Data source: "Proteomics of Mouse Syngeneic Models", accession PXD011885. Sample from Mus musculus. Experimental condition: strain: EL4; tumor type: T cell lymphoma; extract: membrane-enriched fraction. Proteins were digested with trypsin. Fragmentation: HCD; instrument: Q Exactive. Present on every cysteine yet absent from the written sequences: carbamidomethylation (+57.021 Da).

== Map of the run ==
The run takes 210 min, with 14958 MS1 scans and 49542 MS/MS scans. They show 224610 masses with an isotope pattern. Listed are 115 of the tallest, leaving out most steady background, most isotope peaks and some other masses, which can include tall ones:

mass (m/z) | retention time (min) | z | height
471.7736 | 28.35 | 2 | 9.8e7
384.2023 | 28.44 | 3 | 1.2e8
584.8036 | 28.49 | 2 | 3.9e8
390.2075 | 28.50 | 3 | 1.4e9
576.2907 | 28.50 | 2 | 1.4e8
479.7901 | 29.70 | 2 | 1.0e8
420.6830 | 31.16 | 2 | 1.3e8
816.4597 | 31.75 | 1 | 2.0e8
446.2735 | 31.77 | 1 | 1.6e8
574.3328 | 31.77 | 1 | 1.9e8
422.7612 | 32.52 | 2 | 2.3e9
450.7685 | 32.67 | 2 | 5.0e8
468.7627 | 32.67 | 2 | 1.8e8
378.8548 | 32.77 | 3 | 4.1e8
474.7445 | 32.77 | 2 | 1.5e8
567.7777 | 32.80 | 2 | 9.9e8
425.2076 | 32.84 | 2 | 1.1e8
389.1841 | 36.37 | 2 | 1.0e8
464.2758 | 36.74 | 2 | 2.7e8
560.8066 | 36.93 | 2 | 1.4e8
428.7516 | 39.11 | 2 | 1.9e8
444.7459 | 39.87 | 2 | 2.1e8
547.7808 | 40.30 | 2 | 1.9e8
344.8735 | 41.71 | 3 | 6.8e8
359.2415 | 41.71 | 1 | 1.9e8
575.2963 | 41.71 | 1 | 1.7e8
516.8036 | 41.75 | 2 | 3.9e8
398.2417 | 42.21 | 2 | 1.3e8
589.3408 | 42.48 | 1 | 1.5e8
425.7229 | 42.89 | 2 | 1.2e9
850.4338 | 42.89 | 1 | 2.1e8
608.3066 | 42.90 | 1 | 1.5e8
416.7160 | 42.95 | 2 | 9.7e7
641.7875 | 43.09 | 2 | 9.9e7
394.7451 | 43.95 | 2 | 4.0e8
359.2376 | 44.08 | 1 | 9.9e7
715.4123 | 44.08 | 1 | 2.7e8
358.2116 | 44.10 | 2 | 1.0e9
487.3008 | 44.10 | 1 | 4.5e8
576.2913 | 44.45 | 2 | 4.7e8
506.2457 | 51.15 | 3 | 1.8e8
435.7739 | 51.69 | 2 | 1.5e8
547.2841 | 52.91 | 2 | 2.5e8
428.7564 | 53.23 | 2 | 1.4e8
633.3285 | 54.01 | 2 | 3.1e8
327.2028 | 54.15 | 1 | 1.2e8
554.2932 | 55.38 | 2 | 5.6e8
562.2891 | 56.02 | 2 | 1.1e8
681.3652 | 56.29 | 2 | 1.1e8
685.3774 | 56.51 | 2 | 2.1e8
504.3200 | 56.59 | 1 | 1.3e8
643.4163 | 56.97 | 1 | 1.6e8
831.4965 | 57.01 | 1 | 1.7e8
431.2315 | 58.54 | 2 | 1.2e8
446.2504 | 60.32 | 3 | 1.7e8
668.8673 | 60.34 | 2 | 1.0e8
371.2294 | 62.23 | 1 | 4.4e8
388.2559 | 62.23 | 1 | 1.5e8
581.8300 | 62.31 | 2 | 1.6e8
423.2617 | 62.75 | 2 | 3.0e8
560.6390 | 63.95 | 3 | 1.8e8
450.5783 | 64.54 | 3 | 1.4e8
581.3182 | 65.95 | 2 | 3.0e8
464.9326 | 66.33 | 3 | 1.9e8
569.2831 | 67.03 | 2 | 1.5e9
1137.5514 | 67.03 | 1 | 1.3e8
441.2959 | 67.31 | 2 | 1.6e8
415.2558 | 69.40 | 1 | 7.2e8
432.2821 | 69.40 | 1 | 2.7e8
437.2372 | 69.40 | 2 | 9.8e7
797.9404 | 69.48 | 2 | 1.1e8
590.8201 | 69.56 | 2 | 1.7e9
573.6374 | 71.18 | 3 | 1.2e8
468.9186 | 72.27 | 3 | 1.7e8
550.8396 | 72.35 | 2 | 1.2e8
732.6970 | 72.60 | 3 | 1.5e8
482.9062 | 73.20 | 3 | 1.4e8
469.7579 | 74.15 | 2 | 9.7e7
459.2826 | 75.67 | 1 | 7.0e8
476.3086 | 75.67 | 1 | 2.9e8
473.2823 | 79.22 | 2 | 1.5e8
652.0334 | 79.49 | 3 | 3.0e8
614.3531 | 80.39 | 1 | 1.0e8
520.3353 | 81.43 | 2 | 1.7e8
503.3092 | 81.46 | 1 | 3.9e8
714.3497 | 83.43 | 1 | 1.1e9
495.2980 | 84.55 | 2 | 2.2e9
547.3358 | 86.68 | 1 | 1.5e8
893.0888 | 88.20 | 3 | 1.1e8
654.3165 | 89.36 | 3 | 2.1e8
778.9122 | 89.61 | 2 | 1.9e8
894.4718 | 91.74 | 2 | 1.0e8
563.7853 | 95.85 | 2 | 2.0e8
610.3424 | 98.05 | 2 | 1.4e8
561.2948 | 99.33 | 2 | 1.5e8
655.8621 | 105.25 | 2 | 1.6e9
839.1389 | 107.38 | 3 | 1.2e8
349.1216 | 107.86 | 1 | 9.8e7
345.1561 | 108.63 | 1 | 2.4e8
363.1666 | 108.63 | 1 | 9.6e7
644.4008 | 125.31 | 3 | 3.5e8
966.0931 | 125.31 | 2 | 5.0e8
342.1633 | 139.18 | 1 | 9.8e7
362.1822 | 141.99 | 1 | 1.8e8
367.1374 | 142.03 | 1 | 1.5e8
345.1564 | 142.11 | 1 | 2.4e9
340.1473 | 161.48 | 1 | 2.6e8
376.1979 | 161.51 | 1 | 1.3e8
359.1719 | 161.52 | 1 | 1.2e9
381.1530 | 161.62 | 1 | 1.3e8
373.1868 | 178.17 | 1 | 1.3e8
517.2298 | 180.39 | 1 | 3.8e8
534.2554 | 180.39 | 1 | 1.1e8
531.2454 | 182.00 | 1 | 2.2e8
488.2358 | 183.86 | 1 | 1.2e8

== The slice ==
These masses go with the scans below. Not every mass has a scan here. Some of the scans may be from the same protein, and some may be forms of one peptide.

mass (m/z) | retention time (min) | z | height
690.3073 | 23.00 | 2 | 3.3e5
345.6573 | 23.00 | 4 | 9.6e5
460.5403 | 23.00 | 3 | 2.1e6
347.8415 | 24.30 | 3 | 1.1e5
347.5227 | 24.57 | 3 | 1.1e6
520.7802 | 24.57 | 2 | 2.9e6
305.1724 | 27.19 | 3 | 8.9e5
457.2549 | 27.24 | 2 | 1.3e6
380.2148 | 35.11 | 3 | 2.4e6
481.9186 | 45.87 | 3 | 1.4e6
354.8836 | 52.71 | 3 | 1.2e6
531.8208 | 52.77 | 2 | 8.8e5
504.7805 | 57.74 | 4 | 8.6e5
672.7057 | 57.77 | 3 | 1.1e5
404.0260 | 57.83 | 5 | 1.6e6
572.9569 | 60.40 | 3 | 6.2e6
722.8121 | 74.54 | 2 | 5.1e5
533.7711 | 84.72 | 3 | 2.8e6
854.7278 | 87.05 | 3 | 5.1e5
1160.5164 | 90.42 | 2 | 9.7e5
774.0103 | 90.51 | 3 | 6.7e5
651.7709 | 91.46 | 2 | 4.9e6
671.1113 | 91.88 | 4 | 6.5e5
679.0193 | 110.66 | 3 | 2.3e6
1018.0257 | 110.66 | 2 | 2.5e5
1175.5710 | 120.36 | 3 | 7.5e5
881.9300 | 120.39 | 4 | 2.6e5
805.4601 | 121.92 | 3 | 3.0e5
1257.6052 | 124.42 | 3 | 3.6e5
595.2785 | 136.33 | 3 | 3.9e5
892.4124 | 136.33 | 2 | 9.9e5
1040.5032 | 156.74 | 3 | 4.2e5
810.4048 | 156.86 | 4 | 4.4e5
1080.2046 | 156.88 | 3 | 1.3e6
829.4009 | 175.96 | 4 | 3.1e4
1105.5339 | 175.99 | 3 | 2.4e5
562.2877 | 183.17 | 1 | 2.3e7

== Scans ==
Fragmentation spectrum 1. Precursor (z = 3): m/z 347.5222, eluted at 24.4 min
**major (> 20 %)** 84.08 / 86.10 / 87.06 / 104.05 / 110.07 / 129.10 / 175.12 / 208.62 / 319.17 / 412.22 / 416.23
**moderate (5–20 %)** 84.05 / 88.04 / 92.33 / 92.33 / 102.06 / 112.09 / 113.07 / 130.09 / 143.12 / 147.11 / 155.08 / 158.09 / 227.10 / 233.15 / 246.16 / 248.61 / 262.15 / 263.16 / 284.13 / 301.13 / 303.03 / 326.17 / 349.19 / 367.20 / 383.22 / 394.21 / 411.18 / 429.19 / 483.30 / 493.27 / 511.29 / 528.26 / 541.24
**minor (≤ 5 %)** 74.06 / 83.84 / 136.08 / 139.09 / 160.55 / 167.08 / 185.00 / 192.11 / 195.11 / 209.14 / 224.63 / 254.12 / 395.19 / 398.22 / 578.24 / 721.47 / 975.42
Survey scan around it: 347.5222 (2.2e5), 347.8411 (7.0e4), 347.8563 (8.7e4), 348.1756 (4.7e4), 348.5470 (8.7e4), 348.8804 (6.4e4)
Assignment: KGPEVNPGSR (confidence 99%)
Identified fragments: 175.12 y1; 262.15 y2; 319.17 y3; 416.23 y4; 208.62 y4^2; 412.22 b4; 511.29 b5; 158.09 y1-17; 398.22 y4-18; 394.21 b4-18; 395.19 b4-17; 493.27 b5-18; 483.30 a5; 284.13 int. GPE; 326.17 int. PEV; 84.05 E-18 immonium; 84.08 K-17 immonium; 87.06 N immonium; 102.06 E immonium; 112.09 R-17 immonium

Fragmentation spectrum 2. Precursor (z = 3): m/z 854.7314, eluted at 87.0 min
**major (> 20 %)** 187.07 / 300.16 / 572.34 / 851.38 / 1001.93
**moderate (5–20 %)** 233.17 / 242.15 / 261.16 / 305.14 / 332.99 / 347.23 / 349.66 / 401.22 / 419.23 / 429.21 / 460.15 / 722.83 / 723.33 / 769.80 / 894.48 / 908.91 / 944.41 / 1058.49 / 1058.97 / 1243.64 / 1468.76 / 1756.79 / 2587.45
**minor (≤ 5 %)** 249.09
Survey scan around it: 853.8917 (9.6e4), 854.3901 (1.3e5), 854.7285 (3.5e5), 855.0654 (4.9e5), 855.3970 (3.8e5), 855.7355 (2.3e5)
Assignment: EGLFLDADPCSDQGYHANPGATVK (confidence 90%)
Identified fragments: 347.23 y3; 572.34 y6; 894.48 y9; 851.38 y16^2; 908.91 y17^2; 944.41 y18^2; 1001.93 y19^2; 1058.49 y20^2; 187.07 b2; 300.16 b3; 429.21 b4-18; 233.17 int. LF-28; 261.16 int. LF; 460.15 int. DPCS

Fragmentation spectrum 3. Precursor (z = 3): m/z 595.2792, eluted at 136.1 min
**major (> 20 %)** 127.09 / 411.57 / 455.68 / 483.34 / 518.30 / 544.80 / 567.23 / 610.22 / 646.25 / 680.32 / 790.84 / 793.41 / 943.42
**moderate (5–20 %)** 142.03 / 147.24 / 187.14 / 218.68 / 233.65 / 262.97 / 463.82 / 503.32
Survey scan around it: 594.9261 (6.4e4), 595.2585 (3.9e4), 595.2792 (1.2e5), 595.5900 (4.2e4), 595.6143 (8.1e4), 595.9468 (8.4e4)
Assignment: WSQEDMLTLLECMK (confidence 90%)
Identified fragments: 567.23 y4; 680.32 y5; 793.41 y6; 646.25 b5; 790.84 y13-17^2

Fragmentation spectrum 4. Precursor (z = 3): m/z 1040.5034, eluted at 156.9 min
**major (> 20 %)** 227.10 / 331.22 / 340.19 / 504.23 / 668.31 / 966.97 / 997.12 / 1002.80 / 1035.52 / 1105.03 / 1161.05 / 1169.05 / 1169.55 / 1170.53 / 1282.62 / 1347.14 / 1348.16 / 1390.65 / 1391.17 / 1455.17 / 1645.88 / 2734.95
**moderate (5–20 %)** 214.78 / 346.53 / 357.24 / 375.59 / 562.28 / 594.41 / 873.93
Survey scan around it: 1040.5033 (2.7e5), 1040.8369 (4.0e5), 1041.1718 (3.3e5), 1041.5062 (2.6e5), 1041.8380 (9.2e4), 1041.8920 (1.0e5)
Assignment: LPESENLQEFWANLIGGVDMVTDDDRR (confidence 90%)
Identified fragments: 331.22 y2; 504.23 y8^2; 668.31 y12^2; 873.93 y16^2; 966.97 y17^2; 1105.03 y19^2; 1169.05 y20^2; 1282.62 y22^2; 1347.14 y23^2; 1390.65 y24^2; 1455.17 y25^2; 1002.80 y26^3; 340.19 b3; 1169.55 b10-18; 1170.53 b10-17; 227.10 int. PE

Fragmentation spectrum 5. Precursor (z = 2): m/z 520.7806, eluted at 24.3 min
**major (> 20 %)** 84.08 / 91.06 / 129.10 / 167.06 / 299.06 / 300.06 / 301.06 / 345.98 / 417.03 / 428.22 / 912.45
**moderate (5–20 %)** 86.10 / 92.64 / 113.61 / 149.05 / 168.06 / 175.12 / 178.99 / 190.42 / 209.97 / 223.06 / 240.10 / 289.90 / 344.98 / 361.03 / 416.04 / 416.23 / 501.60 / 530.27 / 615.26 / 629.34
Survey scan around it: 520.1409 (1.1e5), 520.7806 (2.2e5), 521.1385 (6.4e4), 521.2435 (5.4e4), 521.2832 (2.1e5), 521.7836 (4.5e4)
Assignment: KGPEVNPGSR (confidence 90%)
Identified fragments: 175.12 y1; 416.23 y4; 530.27 y5; 629.34 y6; 428.22 y8^2; 912.45 y9; 84.08 K-17 immonium

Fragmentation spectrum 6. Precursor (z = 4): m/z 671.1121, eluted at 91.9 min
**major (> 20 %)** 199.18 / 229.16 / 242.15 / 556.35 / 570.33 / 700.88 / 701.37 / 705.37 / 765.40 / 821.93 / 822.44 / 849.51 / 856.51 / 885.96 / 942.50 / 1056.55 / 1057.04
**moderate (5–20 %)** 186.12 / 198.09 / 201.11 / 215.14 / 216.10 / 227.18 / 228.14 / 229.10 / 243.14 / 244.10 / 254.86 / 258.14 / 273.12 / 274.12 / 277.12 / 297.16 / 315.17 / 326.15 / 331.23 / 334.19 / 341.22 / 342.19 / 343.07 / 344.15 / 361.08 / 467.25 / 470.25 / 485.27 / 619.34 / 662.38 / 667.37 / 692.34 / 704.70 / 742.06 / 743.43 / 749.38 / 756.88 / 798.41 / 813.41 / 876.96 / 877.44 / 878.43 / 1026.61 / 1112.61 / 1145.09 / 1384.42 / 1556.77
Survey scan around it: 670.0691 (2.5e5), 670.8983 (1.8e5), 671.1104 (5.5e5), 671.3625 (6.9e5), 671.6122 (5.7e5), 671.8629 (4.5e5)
Assignment: LLNTQPMLQLEYTATDRHPQALK (confidence 99%)
Identified fragments: 331.23 y3; 556.35 y5; 849.51 y7; 619.34 y11^2; 700.88 y12^2; 765.40 y13^2; 821.93 y14^2; 885.96 y15^2; 942.50 y16^2; 1056.55 y18^2; 704.70 y18^3; 227.18 b2; 341.22 b3; 570.33 b5; 667.37 b6; 798.41 b7; 692.34 y12-17^2; 756.88 y13-17^2; 813.41 y14-17^2; 876.96 y15-18^2; 877.44 y15-17^2; 199.18 a2; 198.09 int. NT-18; 201.11 int. PM-28; 215.14 int. LE-28; 216.10 int. NT; 228.14 int. LN; 229.10 int. PM; 242.15 int. LQ; 243.14 int. LE; 297.16 int. PQA; 326.15 int. NTQ-18; 342.19 int. PML; 344.15 int. NTQ; 470.25 int. QPML

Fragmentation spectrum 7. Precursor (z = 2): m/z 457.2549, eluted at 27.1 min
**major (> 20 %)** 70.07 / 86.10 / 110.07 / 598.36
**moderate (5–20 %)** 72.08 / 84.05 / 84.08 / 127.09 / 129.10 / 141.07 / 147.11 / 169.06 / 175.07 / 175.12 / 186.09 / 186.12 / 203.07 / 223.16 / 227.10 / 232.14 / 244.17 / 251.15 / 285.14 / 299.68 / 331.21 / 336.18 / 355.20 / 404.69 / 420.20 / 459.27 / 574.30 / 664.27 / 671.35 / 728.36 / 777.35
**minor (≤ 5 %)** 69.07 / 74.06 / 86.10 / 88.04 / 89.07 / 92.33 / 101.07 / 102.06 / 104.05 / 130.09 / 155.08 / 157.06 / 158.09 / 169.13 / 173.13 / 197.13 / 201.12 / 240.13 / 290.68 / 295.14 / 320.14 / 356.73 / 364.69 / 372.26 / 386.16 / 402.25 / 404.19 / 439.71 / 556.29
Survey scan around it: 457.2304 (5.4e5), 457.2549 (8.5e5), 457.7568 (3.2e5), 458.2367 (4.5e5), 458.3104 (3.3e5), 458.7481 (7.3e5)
Assignment: SDIPEKPK (confidence 99%)
Identified fragments: 147.11 y1; 244.17 y2; 372.26 y3; 598.36 y5; 299.68 y5^2; 203.07 b2; 129.10 y1-18; 130.09 y1-17; 290.68 y5-18^2; 175.07 a2; 227.10 int. PE; 355.20 int. PEK; 70.07 P immonium; 84.05 E-18 immonium; 84.08 K-17 immonium; 86.10 L/I immonium; 88.04 D immonium; 102.06 E immonium

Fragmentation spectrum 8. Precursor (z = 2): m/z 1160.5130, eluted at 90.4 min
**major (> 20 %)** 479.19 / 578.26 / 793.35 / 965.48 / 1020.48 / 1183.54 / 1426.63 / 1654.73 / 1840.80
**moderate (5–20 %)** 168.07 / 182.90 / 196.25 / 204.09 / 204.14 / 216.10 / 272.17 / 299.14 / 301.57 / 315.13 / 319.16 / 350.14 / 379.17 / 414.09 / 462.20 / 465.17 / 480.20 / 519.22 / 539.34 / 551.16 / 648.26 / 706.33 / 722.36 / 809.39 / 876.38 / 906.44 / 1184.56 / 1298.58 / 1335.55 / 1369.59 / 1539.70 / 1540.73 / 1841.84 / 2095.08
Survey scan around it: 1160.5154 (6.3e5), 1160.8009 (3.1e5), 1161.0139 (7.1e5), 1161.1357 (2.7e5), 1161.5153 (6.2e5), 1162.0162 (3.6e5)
Assignment: TGGTYGEDLGADYNLSQVCDGK (confidence 99%)
Identified fragments: 204.14 y2; 319.16 y3; 479.19 y4; 578.26 y5; 706.33 y6; 793.35 y7; 906.44 y8; 1020.48 y9; 1183.54 y10; 1298.58 y11; 1369.59 y12; 1426.63 y13; 1539.70 y14; 1654.73 y15; 1840.80 y17; 216.10 b3; 480.20 b5; 1841.84 b18; 299.14 b4-18; 462.20 b5-18; 519.22 b6-18; 648.26 b7-18; 876.38 b9-18; 350.14 int. YGE

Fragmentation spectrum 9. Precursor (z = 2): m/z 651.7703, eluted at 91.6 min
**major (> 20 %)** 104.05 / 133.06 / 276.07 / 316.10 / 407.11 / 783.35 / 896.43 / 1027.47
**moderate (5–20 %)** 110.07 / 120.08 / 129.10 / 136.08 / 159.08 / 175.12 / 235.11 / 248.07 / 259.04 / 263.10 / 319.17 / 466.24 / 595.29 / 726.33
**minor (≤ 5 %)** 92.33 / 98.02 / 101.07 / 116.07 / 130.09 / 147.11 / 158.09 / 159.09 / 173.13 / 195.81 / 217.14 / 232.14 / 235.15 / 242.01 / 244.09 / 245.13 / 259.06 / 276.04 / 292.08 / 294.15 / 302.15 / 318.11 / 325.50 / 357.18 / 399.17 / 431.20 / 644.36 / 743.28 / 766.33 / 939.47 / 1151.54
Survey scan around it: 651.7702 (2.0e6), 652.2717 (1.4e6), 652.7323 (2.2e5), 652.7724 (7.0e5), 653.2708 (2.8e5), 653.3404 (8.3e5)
Assignment: DCMLGMEFSGR (confidence 99%)
Identified fragments: 175.12 y1; 232.14 y2; 319.17 y3; 466.24 y4; 595.29 y5; 726.33 y6; 783.35 y7; 896.43 y8; 1027.47 y9; 276.07 b2; 407.11 b3; 158.09 y1-17; 302.15 y3-17; 766.33 y7-17; 248.07 a2; 217.14 int. ML-28; 235.11 int. FS; 245.13 int. ML; 292.08 int. CM; 431.20 int. LGME; 104.05 M immonium; 120.08 F immonium

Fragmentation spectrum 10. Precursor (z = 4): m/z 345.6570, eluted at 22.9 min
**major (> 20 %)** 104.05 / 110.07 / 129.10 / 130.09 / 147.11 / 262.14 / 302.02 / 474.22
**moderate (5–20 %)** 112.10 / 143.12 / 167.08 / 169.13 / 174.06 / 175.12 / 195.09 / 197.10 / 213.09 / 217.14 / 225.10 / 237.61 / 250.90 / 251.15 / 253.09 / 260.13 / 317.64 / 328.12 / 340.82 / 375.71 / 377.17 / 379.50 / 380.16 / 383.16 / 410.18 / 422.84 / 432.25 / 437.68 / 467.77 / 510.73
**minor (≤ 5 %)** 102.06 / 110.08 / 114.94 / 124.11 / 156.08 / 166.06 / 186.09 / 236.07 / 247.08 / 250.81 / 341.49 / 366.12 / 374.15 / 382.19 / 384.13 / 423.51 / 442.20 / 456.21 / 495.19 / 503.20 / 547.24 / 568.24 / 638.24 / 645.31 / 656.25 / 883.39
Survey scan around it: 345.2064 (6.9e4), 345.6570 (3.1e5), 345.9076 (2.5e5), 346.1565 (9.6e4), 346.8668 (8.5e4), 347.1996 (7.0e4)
Assignment: LMDHGQSHPDDK (confidence 99%)
Identified fragments: 147.11 y1; 262.14 y2; 377.17 y3; 474.22 y4; 237.61 y4^2; 883.39 y8; 442.20 y8^2; 510.73 y9^2; 340.82 y9^3; 568.24 y10^2; 422.84 y11^3; 129.10 y1-18; 130.09 y1-17; 456.21 y4-18; 217.14 a2; 186.09 int. GQ; 195.09 int. HG; 197.10 int. SH-28; 213.09 int. PD; 225.10 int. SH; 247.08 int. MD; 253.09 int. DH; 328.12 int. PDD; 384.13 int. MDH; 410.18 int. HGQS; 104.05 M immonium; 110.07 H immonium

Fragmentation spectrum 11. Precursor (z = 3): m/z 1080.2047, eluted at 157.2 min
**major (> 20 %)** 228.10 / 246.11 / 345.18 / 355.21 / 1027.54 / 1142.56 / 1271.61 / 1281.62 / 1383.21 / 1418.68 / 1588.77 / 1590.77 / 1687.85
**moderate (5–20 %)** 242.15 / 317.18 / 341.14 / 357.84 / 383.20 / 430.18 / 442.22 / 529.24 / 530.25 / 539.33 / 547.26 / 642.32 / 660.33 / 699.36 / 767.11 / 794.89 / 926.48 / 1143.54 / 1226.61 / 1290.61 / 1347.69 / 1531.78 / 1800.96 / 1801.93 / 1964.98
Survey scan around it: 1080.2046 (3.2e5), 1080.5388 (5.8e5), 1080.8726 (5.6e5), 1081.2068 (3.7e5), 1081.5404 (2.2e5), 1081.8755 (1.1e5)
Assignment: SSAVMALQEASEAYLVGLFEDTNLCAIHAK (confidence 99%)
Identified fragments: 355.21 y3; 539.33 y5; 699.36 y6; 926.48 y8; 1027.54 y9; 1142.56 y10; 1271.61 y11; 1418.68 y12; 1531.78 y13; 1588.77 y14; 794.89 y14^2; 1687.85 y15; 1800.96 y16; 246.11 b3; 345.18 b4; 547.26 b6; 660.33 b7; 1281.62 y23-17^2; 228.10 b3-18; 529.24 b6-18; 642.32 b7-18; 317.18 a4; 242.15 int. LQ

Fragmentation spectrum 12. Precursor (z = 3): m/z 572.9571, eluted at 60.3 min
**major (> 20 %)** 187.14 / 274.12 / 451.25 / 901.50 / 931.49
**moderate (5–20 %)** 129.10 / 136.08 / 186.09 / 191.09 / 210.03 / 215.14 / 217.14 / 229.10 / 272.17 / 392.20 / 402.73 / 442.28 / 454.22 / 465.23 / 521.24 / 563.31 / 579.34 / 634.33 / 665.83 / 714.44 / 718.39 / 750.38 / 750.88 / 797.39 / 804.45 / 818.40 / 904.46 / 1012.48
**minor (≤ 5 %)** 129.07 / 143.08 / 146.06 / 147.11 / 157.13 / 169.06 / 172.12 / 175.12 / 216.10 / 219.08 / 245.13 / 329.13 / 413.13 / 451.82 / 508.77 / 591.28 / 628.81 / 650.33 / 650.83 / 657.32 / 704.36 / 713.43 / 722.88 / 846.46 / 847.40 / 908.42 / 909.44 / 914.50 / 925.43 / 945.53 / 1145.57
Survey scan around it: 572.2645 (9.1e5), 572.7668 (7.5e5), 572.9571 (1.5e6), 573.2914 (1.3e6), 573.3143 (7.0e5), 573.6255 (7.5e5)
Assignment: AAMLGQEDPPQHGLPR (confidence 99%)
Identified fragments: 175.12 y1; 272.17 y2; 442.28 y4; 579.34 y5; 804.45 y7; 402.73 y7^2; 901.50 y8; 451.25 y8^2; 508.77 y9^2; 1145.57 y10; 665.83 y12^2; 143.08 b2; 274.12 b3; 628.81 y11-17^2; 657.32 y12-17^2; 186.09 int. GQ; 217.14 int. ML-28; 245.13 int. ML
Probable second peptide in the scan: MSQYLENMK (2+), giving 147.11 y1; 219.08 b2; 392.20 y3; 521.24 y4; 634.33 y5; 797.39 y6; 1012.48 y8

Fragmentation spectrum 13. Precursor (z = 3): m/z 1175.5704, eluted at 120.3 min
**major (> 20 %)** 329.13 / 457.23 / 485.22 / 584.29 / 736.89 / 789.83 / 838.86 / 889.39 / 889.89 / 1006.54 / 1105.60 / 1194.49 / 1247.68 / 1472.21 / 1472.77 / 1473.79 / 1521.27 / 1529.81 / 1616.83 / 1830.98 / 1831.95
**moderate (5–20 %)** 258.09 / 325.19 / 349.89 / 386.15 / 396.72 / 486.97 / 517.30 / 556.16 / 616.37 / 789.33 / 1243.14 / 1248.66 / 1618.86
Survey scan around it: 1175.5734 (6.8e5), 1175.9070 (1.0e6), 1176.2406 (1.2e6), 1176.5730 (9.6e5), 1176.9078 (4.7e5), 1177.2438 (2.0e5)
Assignment: CPAGVVPACHNSEDTVTISGPQAAVNEFVEQLK (confidence 90%)
Identified fragments: 517.30 y4; 616.37 y5; 1006.54 y8; 1105.60 y9; 1247.68 y11; 1472.77 y13; 736.89 y13^2; 1529.81 y14; 1616.83 y15; 1830.98 y17; 258.09 b2; 329.13 b3; 386.15 b4; 485.22 b5; 584.29 b6; 789.33 b15-18^2; 789.83 b15-17^2; 838.86 b16-18^2; 889.39 b17-18^2; 889.89 b17-17^2; 325.19 int. PAGV

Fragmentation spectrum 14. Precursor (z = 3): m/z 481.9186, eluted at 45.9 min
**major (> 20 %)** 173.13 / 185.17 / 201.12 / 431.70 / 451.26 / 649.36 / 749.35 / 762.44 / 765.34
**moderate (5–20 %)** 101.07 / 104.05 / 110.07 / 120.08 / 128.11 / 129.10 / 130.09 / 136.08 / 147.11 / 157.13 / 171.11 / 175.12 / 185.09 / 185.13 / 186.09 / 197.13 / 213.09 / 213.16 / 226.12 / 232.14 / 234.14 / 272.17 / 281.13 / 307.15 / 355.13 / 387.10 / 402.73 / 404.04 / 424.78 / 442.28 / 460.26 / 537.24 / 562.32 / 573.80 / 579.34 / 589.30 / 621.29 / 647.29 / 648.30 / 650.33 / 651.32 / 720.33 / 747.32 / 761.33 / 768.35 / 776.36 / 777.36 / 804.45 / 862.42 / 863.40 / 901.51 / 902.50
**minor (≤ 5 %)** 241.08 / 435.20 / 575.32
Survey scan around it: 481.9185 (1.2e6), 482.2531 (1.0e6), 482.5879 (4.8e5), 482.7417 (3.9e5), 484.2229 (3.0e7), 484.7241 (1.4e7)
Compared with scan 12, this peptide measures about 273.12 Da lighter. Shared peaks include scan 12's y1, y2, y4, y5, y7, y7^2, y8 and y8^2.
Assignment: LGQEDPPQHGLPR (confidence 99%)
Identified fragments: 175.12 y1; 272.17 y2; 442.28 y4; 579.34 y5; 804.45 y7; 402.73 y7^2; 901.51 y8; 451.26 y8^2; 171.11 b2; 562.32 y5-17; 101.07 Q immonium; 110.07 H immonium

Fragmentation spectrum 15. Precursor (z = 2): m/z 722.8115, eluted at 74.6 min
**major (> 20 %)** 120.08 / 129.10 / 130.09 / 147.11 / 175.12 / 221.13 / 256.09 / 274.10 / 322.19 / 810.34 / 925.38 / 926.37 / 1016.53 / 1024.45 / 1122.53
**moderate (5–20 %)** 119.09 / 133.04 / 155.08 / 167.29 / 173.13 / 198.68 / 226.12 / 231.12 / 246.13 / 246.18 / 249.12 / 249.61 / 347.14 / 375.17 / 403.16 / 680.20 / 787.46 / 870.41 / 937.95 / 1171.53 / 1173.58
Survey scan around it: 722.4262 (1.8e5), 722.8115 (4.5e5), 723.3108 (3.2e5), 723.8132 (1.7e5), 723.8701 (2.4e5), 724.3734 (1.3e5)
Assignment: GDTFVDCTGMDVK (confidence 99%)
Identified fragments: 147.11 y1; 246.18 y2; 810.34 y7; 925.38 y8; 1024.45 y9; 1171.53 y10; 274.10 b3; 129.10 y1-18; 130.09 y1-17; 256.09 b3-18; 403.16 b4-18; 221.13 int. TF-28; 231.12 int. TF-18; 249.12 int. TF; 120.08 F immonium; 133.04 C(cam) immonium

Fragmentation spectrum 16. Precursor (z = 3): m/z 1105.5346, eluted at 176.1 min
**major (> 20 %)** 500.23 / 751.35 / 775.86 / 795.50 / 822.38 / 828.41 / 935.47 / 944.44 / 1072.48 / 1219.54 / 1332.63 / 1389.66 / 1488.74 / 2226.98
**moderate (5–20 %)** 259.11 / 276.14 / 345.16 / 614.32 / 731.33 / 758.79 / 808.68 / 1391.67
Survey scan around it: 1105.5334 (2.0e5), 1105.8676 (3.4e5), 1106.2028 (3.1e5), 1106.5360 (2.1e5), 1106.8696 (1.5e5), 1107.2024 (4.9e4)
Assignment: FQSSAVMALQEASEAYLVGLFEDTNLCAIH (confidence 90%)
Identified fragments: 500.23 y4; 828.41 y7; 1072.48 y9; 1219.54 y10; 1332.63 y11; 1389.66 y12; 1488.74 y13; 276.14 b2; 751.35 b7; 822.38 b8; 935.47 b9; 259.11 b2-17; 345.16 b3-18

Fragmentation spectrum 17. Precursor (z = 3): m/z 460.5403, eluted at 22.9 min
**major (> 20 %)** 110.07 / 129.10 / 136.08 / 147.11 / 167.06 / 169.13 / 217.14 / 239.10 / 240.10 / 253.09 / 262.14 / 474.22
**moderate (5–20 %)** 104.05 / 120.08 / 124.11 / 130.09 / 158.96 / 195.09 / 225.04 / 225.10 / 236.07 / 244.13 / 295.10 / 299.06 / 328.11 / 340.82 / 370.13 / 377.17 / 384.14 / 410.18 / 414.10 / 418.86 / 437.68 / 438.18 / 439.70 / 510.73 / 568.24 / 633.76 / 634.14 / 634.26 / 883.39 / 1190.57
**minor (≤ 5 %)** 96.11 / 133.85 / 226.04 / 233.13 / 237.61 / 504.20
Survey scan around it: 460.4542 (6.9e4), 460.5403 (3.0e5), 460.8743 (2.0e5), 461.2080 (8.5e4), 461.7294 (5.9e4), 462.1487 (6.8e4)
Same neutral mass as scan 10, in a different charge state and at about the same time. Recurring here: scan 10's y2, y3, y4, y4^2, y8, y9^2, y9^3 and y10^2.
Assignment: LMDHGQSHPDDK (confidence 99%)
Identified fragments: 147.11 y1; 262.14 y2; 377.17 y3; 474.22 y4; 237.61 y4^2; 883.39 y8; 510.73 y9^2; 340.82 y9^3; 568.24 y10^2; 633.76 y11^2; 129.10 y1-18; 130.09 y1-17; 244.13 y2-18; 217.14 a2; 195.09 int. HG; 225.10 int. SH; 253.09 int. DH; 328.11 int. PDD; 384.14 int. MDH; 438.18 int. DHGQ; 104.05 M immonium; 110.07 H immonium; 634.26 y11^2 isotope

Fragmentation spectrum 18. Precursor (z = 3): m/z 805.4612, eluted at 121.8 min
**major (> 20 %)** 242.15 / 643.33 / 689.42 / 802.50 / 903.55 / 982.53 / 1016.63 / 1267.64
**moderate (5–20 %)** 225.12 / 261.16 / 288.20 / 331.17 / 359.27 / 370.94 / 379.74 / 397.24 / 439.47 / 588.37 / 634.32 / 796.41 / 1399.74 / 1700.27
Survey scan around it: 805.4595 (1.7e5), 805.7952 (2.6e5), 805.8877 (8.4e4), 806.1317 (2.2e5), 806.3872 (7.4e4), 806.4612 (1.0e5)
Assignment: LQELNRVESESLLTLTTQLVK (confidence 90%)
Identified fragments: 359.27 y3; 588.37 y5; 689.42 y6; 802.50 y7; 903.55 y8; 1016.63 y9; 242.15 b2; 982.53 b8; 643.33 b11^2; 225.12 b2-17; 1267.64 b11-18; 634.32 b11-18^2

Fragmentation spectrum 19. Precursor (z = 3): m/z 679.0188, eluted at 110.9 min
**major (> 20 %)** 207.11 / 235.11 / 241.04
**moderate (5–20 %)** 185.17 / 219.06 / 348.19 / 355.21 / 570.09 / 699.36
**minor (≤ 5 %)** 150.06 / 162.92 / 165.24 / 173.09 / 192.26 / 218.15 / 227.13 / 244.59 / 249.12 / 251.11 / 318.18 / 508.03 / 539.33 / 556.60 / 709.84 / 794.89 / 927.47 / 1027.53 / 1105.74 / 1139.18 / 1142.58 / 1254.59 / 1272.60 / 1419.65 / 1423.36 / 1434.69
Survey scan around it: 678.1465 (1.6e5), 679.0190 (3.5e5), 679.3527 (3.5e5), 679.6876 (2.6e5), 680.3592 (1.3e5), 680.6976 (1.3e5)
Compared with scan 11, this peptide measures about 1203.56 Da lighter. The peaks in common include scan 11's y3, y5, y6, y9, y10 and y14^2.
Assignment: AYLVGLFEDTNLCAIHAK (confidence 99%)
Identified fragments: 218.15 y2; 355.21 y3; 539.33 y5; 699.36 y6; 1027.53 y9; 1142.58 y10; 709.84 y12^2; 794.89 y14^2; 235.11 b2; 348.19 b3; 1254.59 y11-17; 207.11 a2; 318.18 int. GLF

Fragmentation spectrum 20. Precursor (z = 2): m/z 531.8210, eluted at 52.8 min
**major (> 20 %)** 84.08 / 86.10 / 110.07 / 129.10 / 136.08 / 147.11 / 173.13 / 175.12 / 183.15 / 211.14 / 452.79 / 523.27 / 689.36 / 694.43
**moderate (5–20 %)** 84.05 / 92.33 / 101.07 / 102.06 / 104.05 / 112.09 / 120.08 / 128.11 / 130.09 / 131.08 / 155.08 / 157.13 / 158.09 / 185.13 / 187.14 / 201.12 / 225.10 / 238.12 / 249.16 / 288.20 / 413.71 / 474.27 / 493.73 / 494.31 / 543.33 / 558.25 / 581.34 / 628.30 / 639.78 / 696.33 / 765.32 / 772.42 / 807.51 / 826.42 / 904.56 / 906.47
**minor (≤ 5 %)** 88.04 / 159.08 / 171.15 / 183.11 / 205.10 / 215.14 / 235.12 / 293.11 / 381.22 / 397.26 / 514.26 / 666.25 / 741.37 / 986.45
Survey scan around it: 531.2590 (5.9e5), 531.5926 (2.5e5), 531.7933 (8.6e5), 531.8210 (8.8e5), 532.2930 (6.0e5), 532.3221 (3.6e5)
Assignment: GTPLISPHIK (confidence 99%)
Identified fragments: 147.11 y1; 397.26 y3; 494.31 y4; 581.34 y5; 694.43 y6; 807.51 y7; 904.56 y8; 452.79 y8^2; 159.08 b2; 129.10 y1-18; 130.09 y1-17; 238.12 b3-18; 131.08 a2; 84.08 K-17 immonium; 86.10 L/I immonium; 110.07 H immonium

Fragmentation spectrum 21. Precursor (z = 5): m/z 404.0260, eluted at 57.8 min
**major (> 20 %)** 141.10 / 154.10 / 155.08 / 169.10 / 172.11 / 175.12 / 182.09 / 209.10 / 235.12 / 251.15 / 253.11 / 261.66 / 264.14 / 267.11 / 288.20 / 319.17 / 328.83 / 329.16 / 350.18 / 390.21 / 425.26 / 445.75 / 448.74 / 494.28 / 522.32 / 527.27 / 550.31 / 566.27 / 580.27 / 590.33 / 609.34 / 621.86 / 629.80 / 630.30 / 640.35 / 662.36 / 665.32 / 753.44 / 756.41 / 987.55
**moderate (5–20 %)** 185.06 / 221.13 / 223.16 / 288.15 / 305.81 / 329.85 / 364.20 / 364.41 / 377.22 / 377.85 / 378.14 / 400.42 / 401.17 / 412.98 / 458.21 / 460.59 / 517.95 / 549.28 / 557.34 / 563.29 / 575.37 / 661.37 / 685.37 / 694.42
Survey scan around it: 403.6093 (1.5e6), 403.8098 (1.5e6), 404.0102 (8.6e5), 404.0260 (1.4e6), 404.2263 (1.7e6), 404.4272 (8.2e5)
Assignment: QAPAPTAHAALPHLLHASGR (confidence 99%)
Identified fragments: 175.12 y1; 319.17 y3; 390.21 y4; 527.27 y5; 264.14 y5^2; 640.35 y6; 753.44 y7; 377.22 y7^2; 445.75 y8^2; 987.55 y9; 494.28 y9^2; 329.85 y9^3; 621.86 y12^2; 460.59 y13^3; 517.95 y15^3; 550.31 y16^3; 182.09 b2-18; 350.18 b4-18; 172.11 a2; 400.42 precursor-18^5; 549.28 int. PTAHAA

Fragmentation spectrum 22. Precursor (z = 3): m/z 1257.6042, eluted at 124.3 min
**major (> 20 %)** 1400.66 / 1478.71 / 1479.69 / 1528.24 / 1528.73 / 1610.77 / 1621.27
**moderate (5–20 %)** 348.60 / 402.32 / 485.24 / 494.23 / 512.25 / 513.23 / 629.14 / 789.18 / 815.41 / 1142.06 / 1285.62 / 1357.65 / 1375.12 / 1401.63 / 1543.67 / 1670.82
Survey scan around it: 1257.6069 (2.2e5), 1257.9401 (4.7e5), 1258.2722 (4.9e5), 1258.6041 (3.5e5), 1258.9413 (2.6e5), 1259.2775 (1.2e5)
Assignment: GTNTGVWVGVSGSEASEALSRDPETLLGYSMVGCQR (confidence 60%)
Identified fragments: 1610.77 y14; 1400.66 y26^2; 1478.71 y28^2; 1528.24 y29^2; 1621.27 y30^2; 1670.82 y31^2; 815.41 b8; 1357.65 b27^2; 512.25 b6-18; 513.23 b6-17

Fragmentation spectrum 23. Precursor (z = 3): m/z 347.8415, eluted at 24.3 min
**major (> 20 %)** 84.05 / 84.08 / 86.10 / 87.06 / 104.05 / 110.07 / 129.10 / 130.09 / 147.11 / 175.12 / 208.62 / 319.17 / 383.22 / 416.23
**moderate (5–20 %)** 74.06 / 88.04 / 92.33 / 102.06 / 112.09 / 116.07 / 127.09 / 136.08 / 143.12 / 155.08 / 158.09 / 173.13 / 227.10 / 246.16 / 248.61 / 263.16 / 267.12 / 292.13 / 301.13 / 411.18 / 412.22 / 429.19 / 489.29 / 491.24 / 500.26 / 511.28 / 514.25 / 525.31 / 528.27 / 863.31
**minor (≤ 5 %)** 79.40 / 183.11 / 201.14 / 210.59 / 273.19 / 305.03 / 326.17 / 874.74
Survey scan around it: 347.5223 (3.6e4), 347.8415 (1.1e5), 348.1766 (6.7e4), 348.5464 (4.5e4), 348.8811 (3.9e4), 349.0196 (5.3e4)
Assignment: HYQVMHAR (confidence 99%)
Identified fragments: 175.12 y1; 246.16 y2; 383.22 y3; 514.25 y4; 301.13 b2; 429.19 b3; 158.09 y1-17; 411.18 b3-18; 84.05 Q-17 immonium; 104.05 M immonium; 110.07 H immonium; 112.09 R-17 immonium; 136.08 Y immonium

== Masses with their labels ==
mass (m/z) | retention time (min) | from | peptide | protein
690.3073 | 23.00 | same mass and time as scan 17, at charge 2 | LMDHGQSHPDDK | Apool
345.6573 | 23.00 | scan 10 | LMDHGQSHPDDK | Apool
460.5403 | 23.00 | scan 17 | LMDHGQSHPDDK | Apool
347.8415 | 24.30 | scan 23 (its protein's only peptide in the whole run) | HYQVMHAR | Man2b2 (rests on one peptide)
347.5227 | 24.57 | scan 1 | KGPEVNPGSR | Atp2a3 (or a close relative)
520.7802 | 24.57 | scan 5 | KGPEVNPGSR | Atp2a3 (or a close relative)
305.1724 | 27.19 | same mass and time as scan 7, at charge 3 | SDIPEKPK | Ubtf
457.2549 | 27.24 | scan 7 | SDIPEKPK | Ubtf
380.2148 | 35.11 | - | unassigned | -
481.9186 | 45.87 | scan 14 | LGQEDPPQHGLPR | Fasn
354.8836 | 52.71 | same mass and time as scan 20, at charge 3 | GTPLISPHIK | Fasn
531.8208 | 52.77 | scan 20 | GTPLISPHIK | Fasn
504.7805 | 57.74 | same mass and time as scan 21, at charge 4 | QAPAPTAHAALPHLLHASGR | Fasn
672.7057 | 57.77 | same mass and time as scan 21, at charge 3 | QAPAPTAHAALPHLLHASGR | Fasn
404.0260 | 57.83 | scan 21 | QAPAPTAHAALPHLLHASGR | Fasn
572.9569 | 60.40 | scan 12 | AAMLGQEDPPQHGLPR | Fasn
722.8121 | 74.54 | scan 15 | GDTFVDCTGMDVK | Shcbp1
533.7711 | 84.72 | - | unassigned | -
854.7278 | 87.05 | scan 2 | EGLFLDADPCSDQGYHANPGATVK | Shcbp1
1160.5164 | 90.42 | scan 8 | TGGTYGEDLGADYNLSQVCDGK | Fasn
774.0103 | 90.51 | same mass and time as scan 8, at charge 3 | TGGTYGEDLGADYNLSQVCDGK | Fasn
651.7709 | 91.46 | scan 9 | DCMLGMEFSGR | Fasn
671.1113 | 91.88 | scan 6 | LLNTQPMLQLEYTATDRHPQALK | Fasn
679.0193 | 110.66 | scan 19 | AYLVGLFEDTNLCAIHAK | H3c2 (or a close relative)
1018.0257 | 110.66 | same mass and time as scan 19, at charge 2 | AYLVGLFEDTNLCAIHAK | H3c2 (or a close relative)
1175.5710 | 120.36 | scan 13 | CPAGVVPACHNSEDTVTISGPQAAVNEFVEQLK | Fasn
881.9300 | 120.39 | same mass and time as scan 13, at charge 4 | CPAGVVPACHNSEDTVTISGPQAAVNEFVEQLK | Fasn
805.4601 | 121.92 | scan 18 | LQELNRVESESLLTLTTQLVK | Mrps27
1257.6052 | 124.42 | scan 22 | GTNTGVWVGVSGSEASEALSRDPETLLGYSMVGCQR (uncertain) | Fasn, if the peptide is right
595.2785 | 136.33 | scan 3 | WSQEDMLTLLECMK | Ubtf
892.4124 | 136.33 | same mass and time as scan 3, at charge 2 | WSQEDMLTLLECMK | Ubtf
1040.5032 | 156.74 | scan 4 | LPESENLQEFWANLIGGVDMVTDDDRR | Fasn
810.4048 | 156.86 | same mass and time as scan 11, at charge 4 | SSAVMALQEASEAYLVGLFEDTNLCAIHAK | H3c2
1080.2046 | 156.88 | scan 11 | SSAVMALQEASEAYLVGLFEDTNLCAIHAK | H3c2
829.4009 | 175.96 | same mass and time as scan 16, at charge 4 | FQSSAVMALQEASEAYLVGLFEDTNLCAIH | H3c2
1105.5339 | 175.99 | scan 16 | FQSSAVMALQEASEAYLVGLFEDTNLCAIH | H3c2
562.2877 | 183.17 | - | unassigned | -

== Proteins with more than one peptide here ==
- Scans 2 and 15: 2 peptides of SHC SH2 domain-binding protein 1 (Shcbp1, Q9Z179). These scans cover residues 34-57 and 420-432 of its 668 residues.
- Scans 3 and 7: 2 peptides of Nucleolar transcription factor 1 (Ubtf, P25976). These scans cover residues 22-35 and 193-200 of its 765 residues.
- Scans 4, 6, 8, 9, 12, 13, 14, 20 and 21: 9 peptides of Fatty acid synthase (Fasn, P19096). These scans cover residues 13-39, 410-429, 634-666, 826-835, 1160-1175, 1254-1276, 1589-1599 and 2443-2464 of its 2504 residues. Scan 22 may belong here too.
- Scans 11, 16 and 19: 3 peptides of Histone H3.2 (H3c2, P84228). These scans cover residues 85-116 of its 136 residues. 1 of the peptides could also come from a close relative.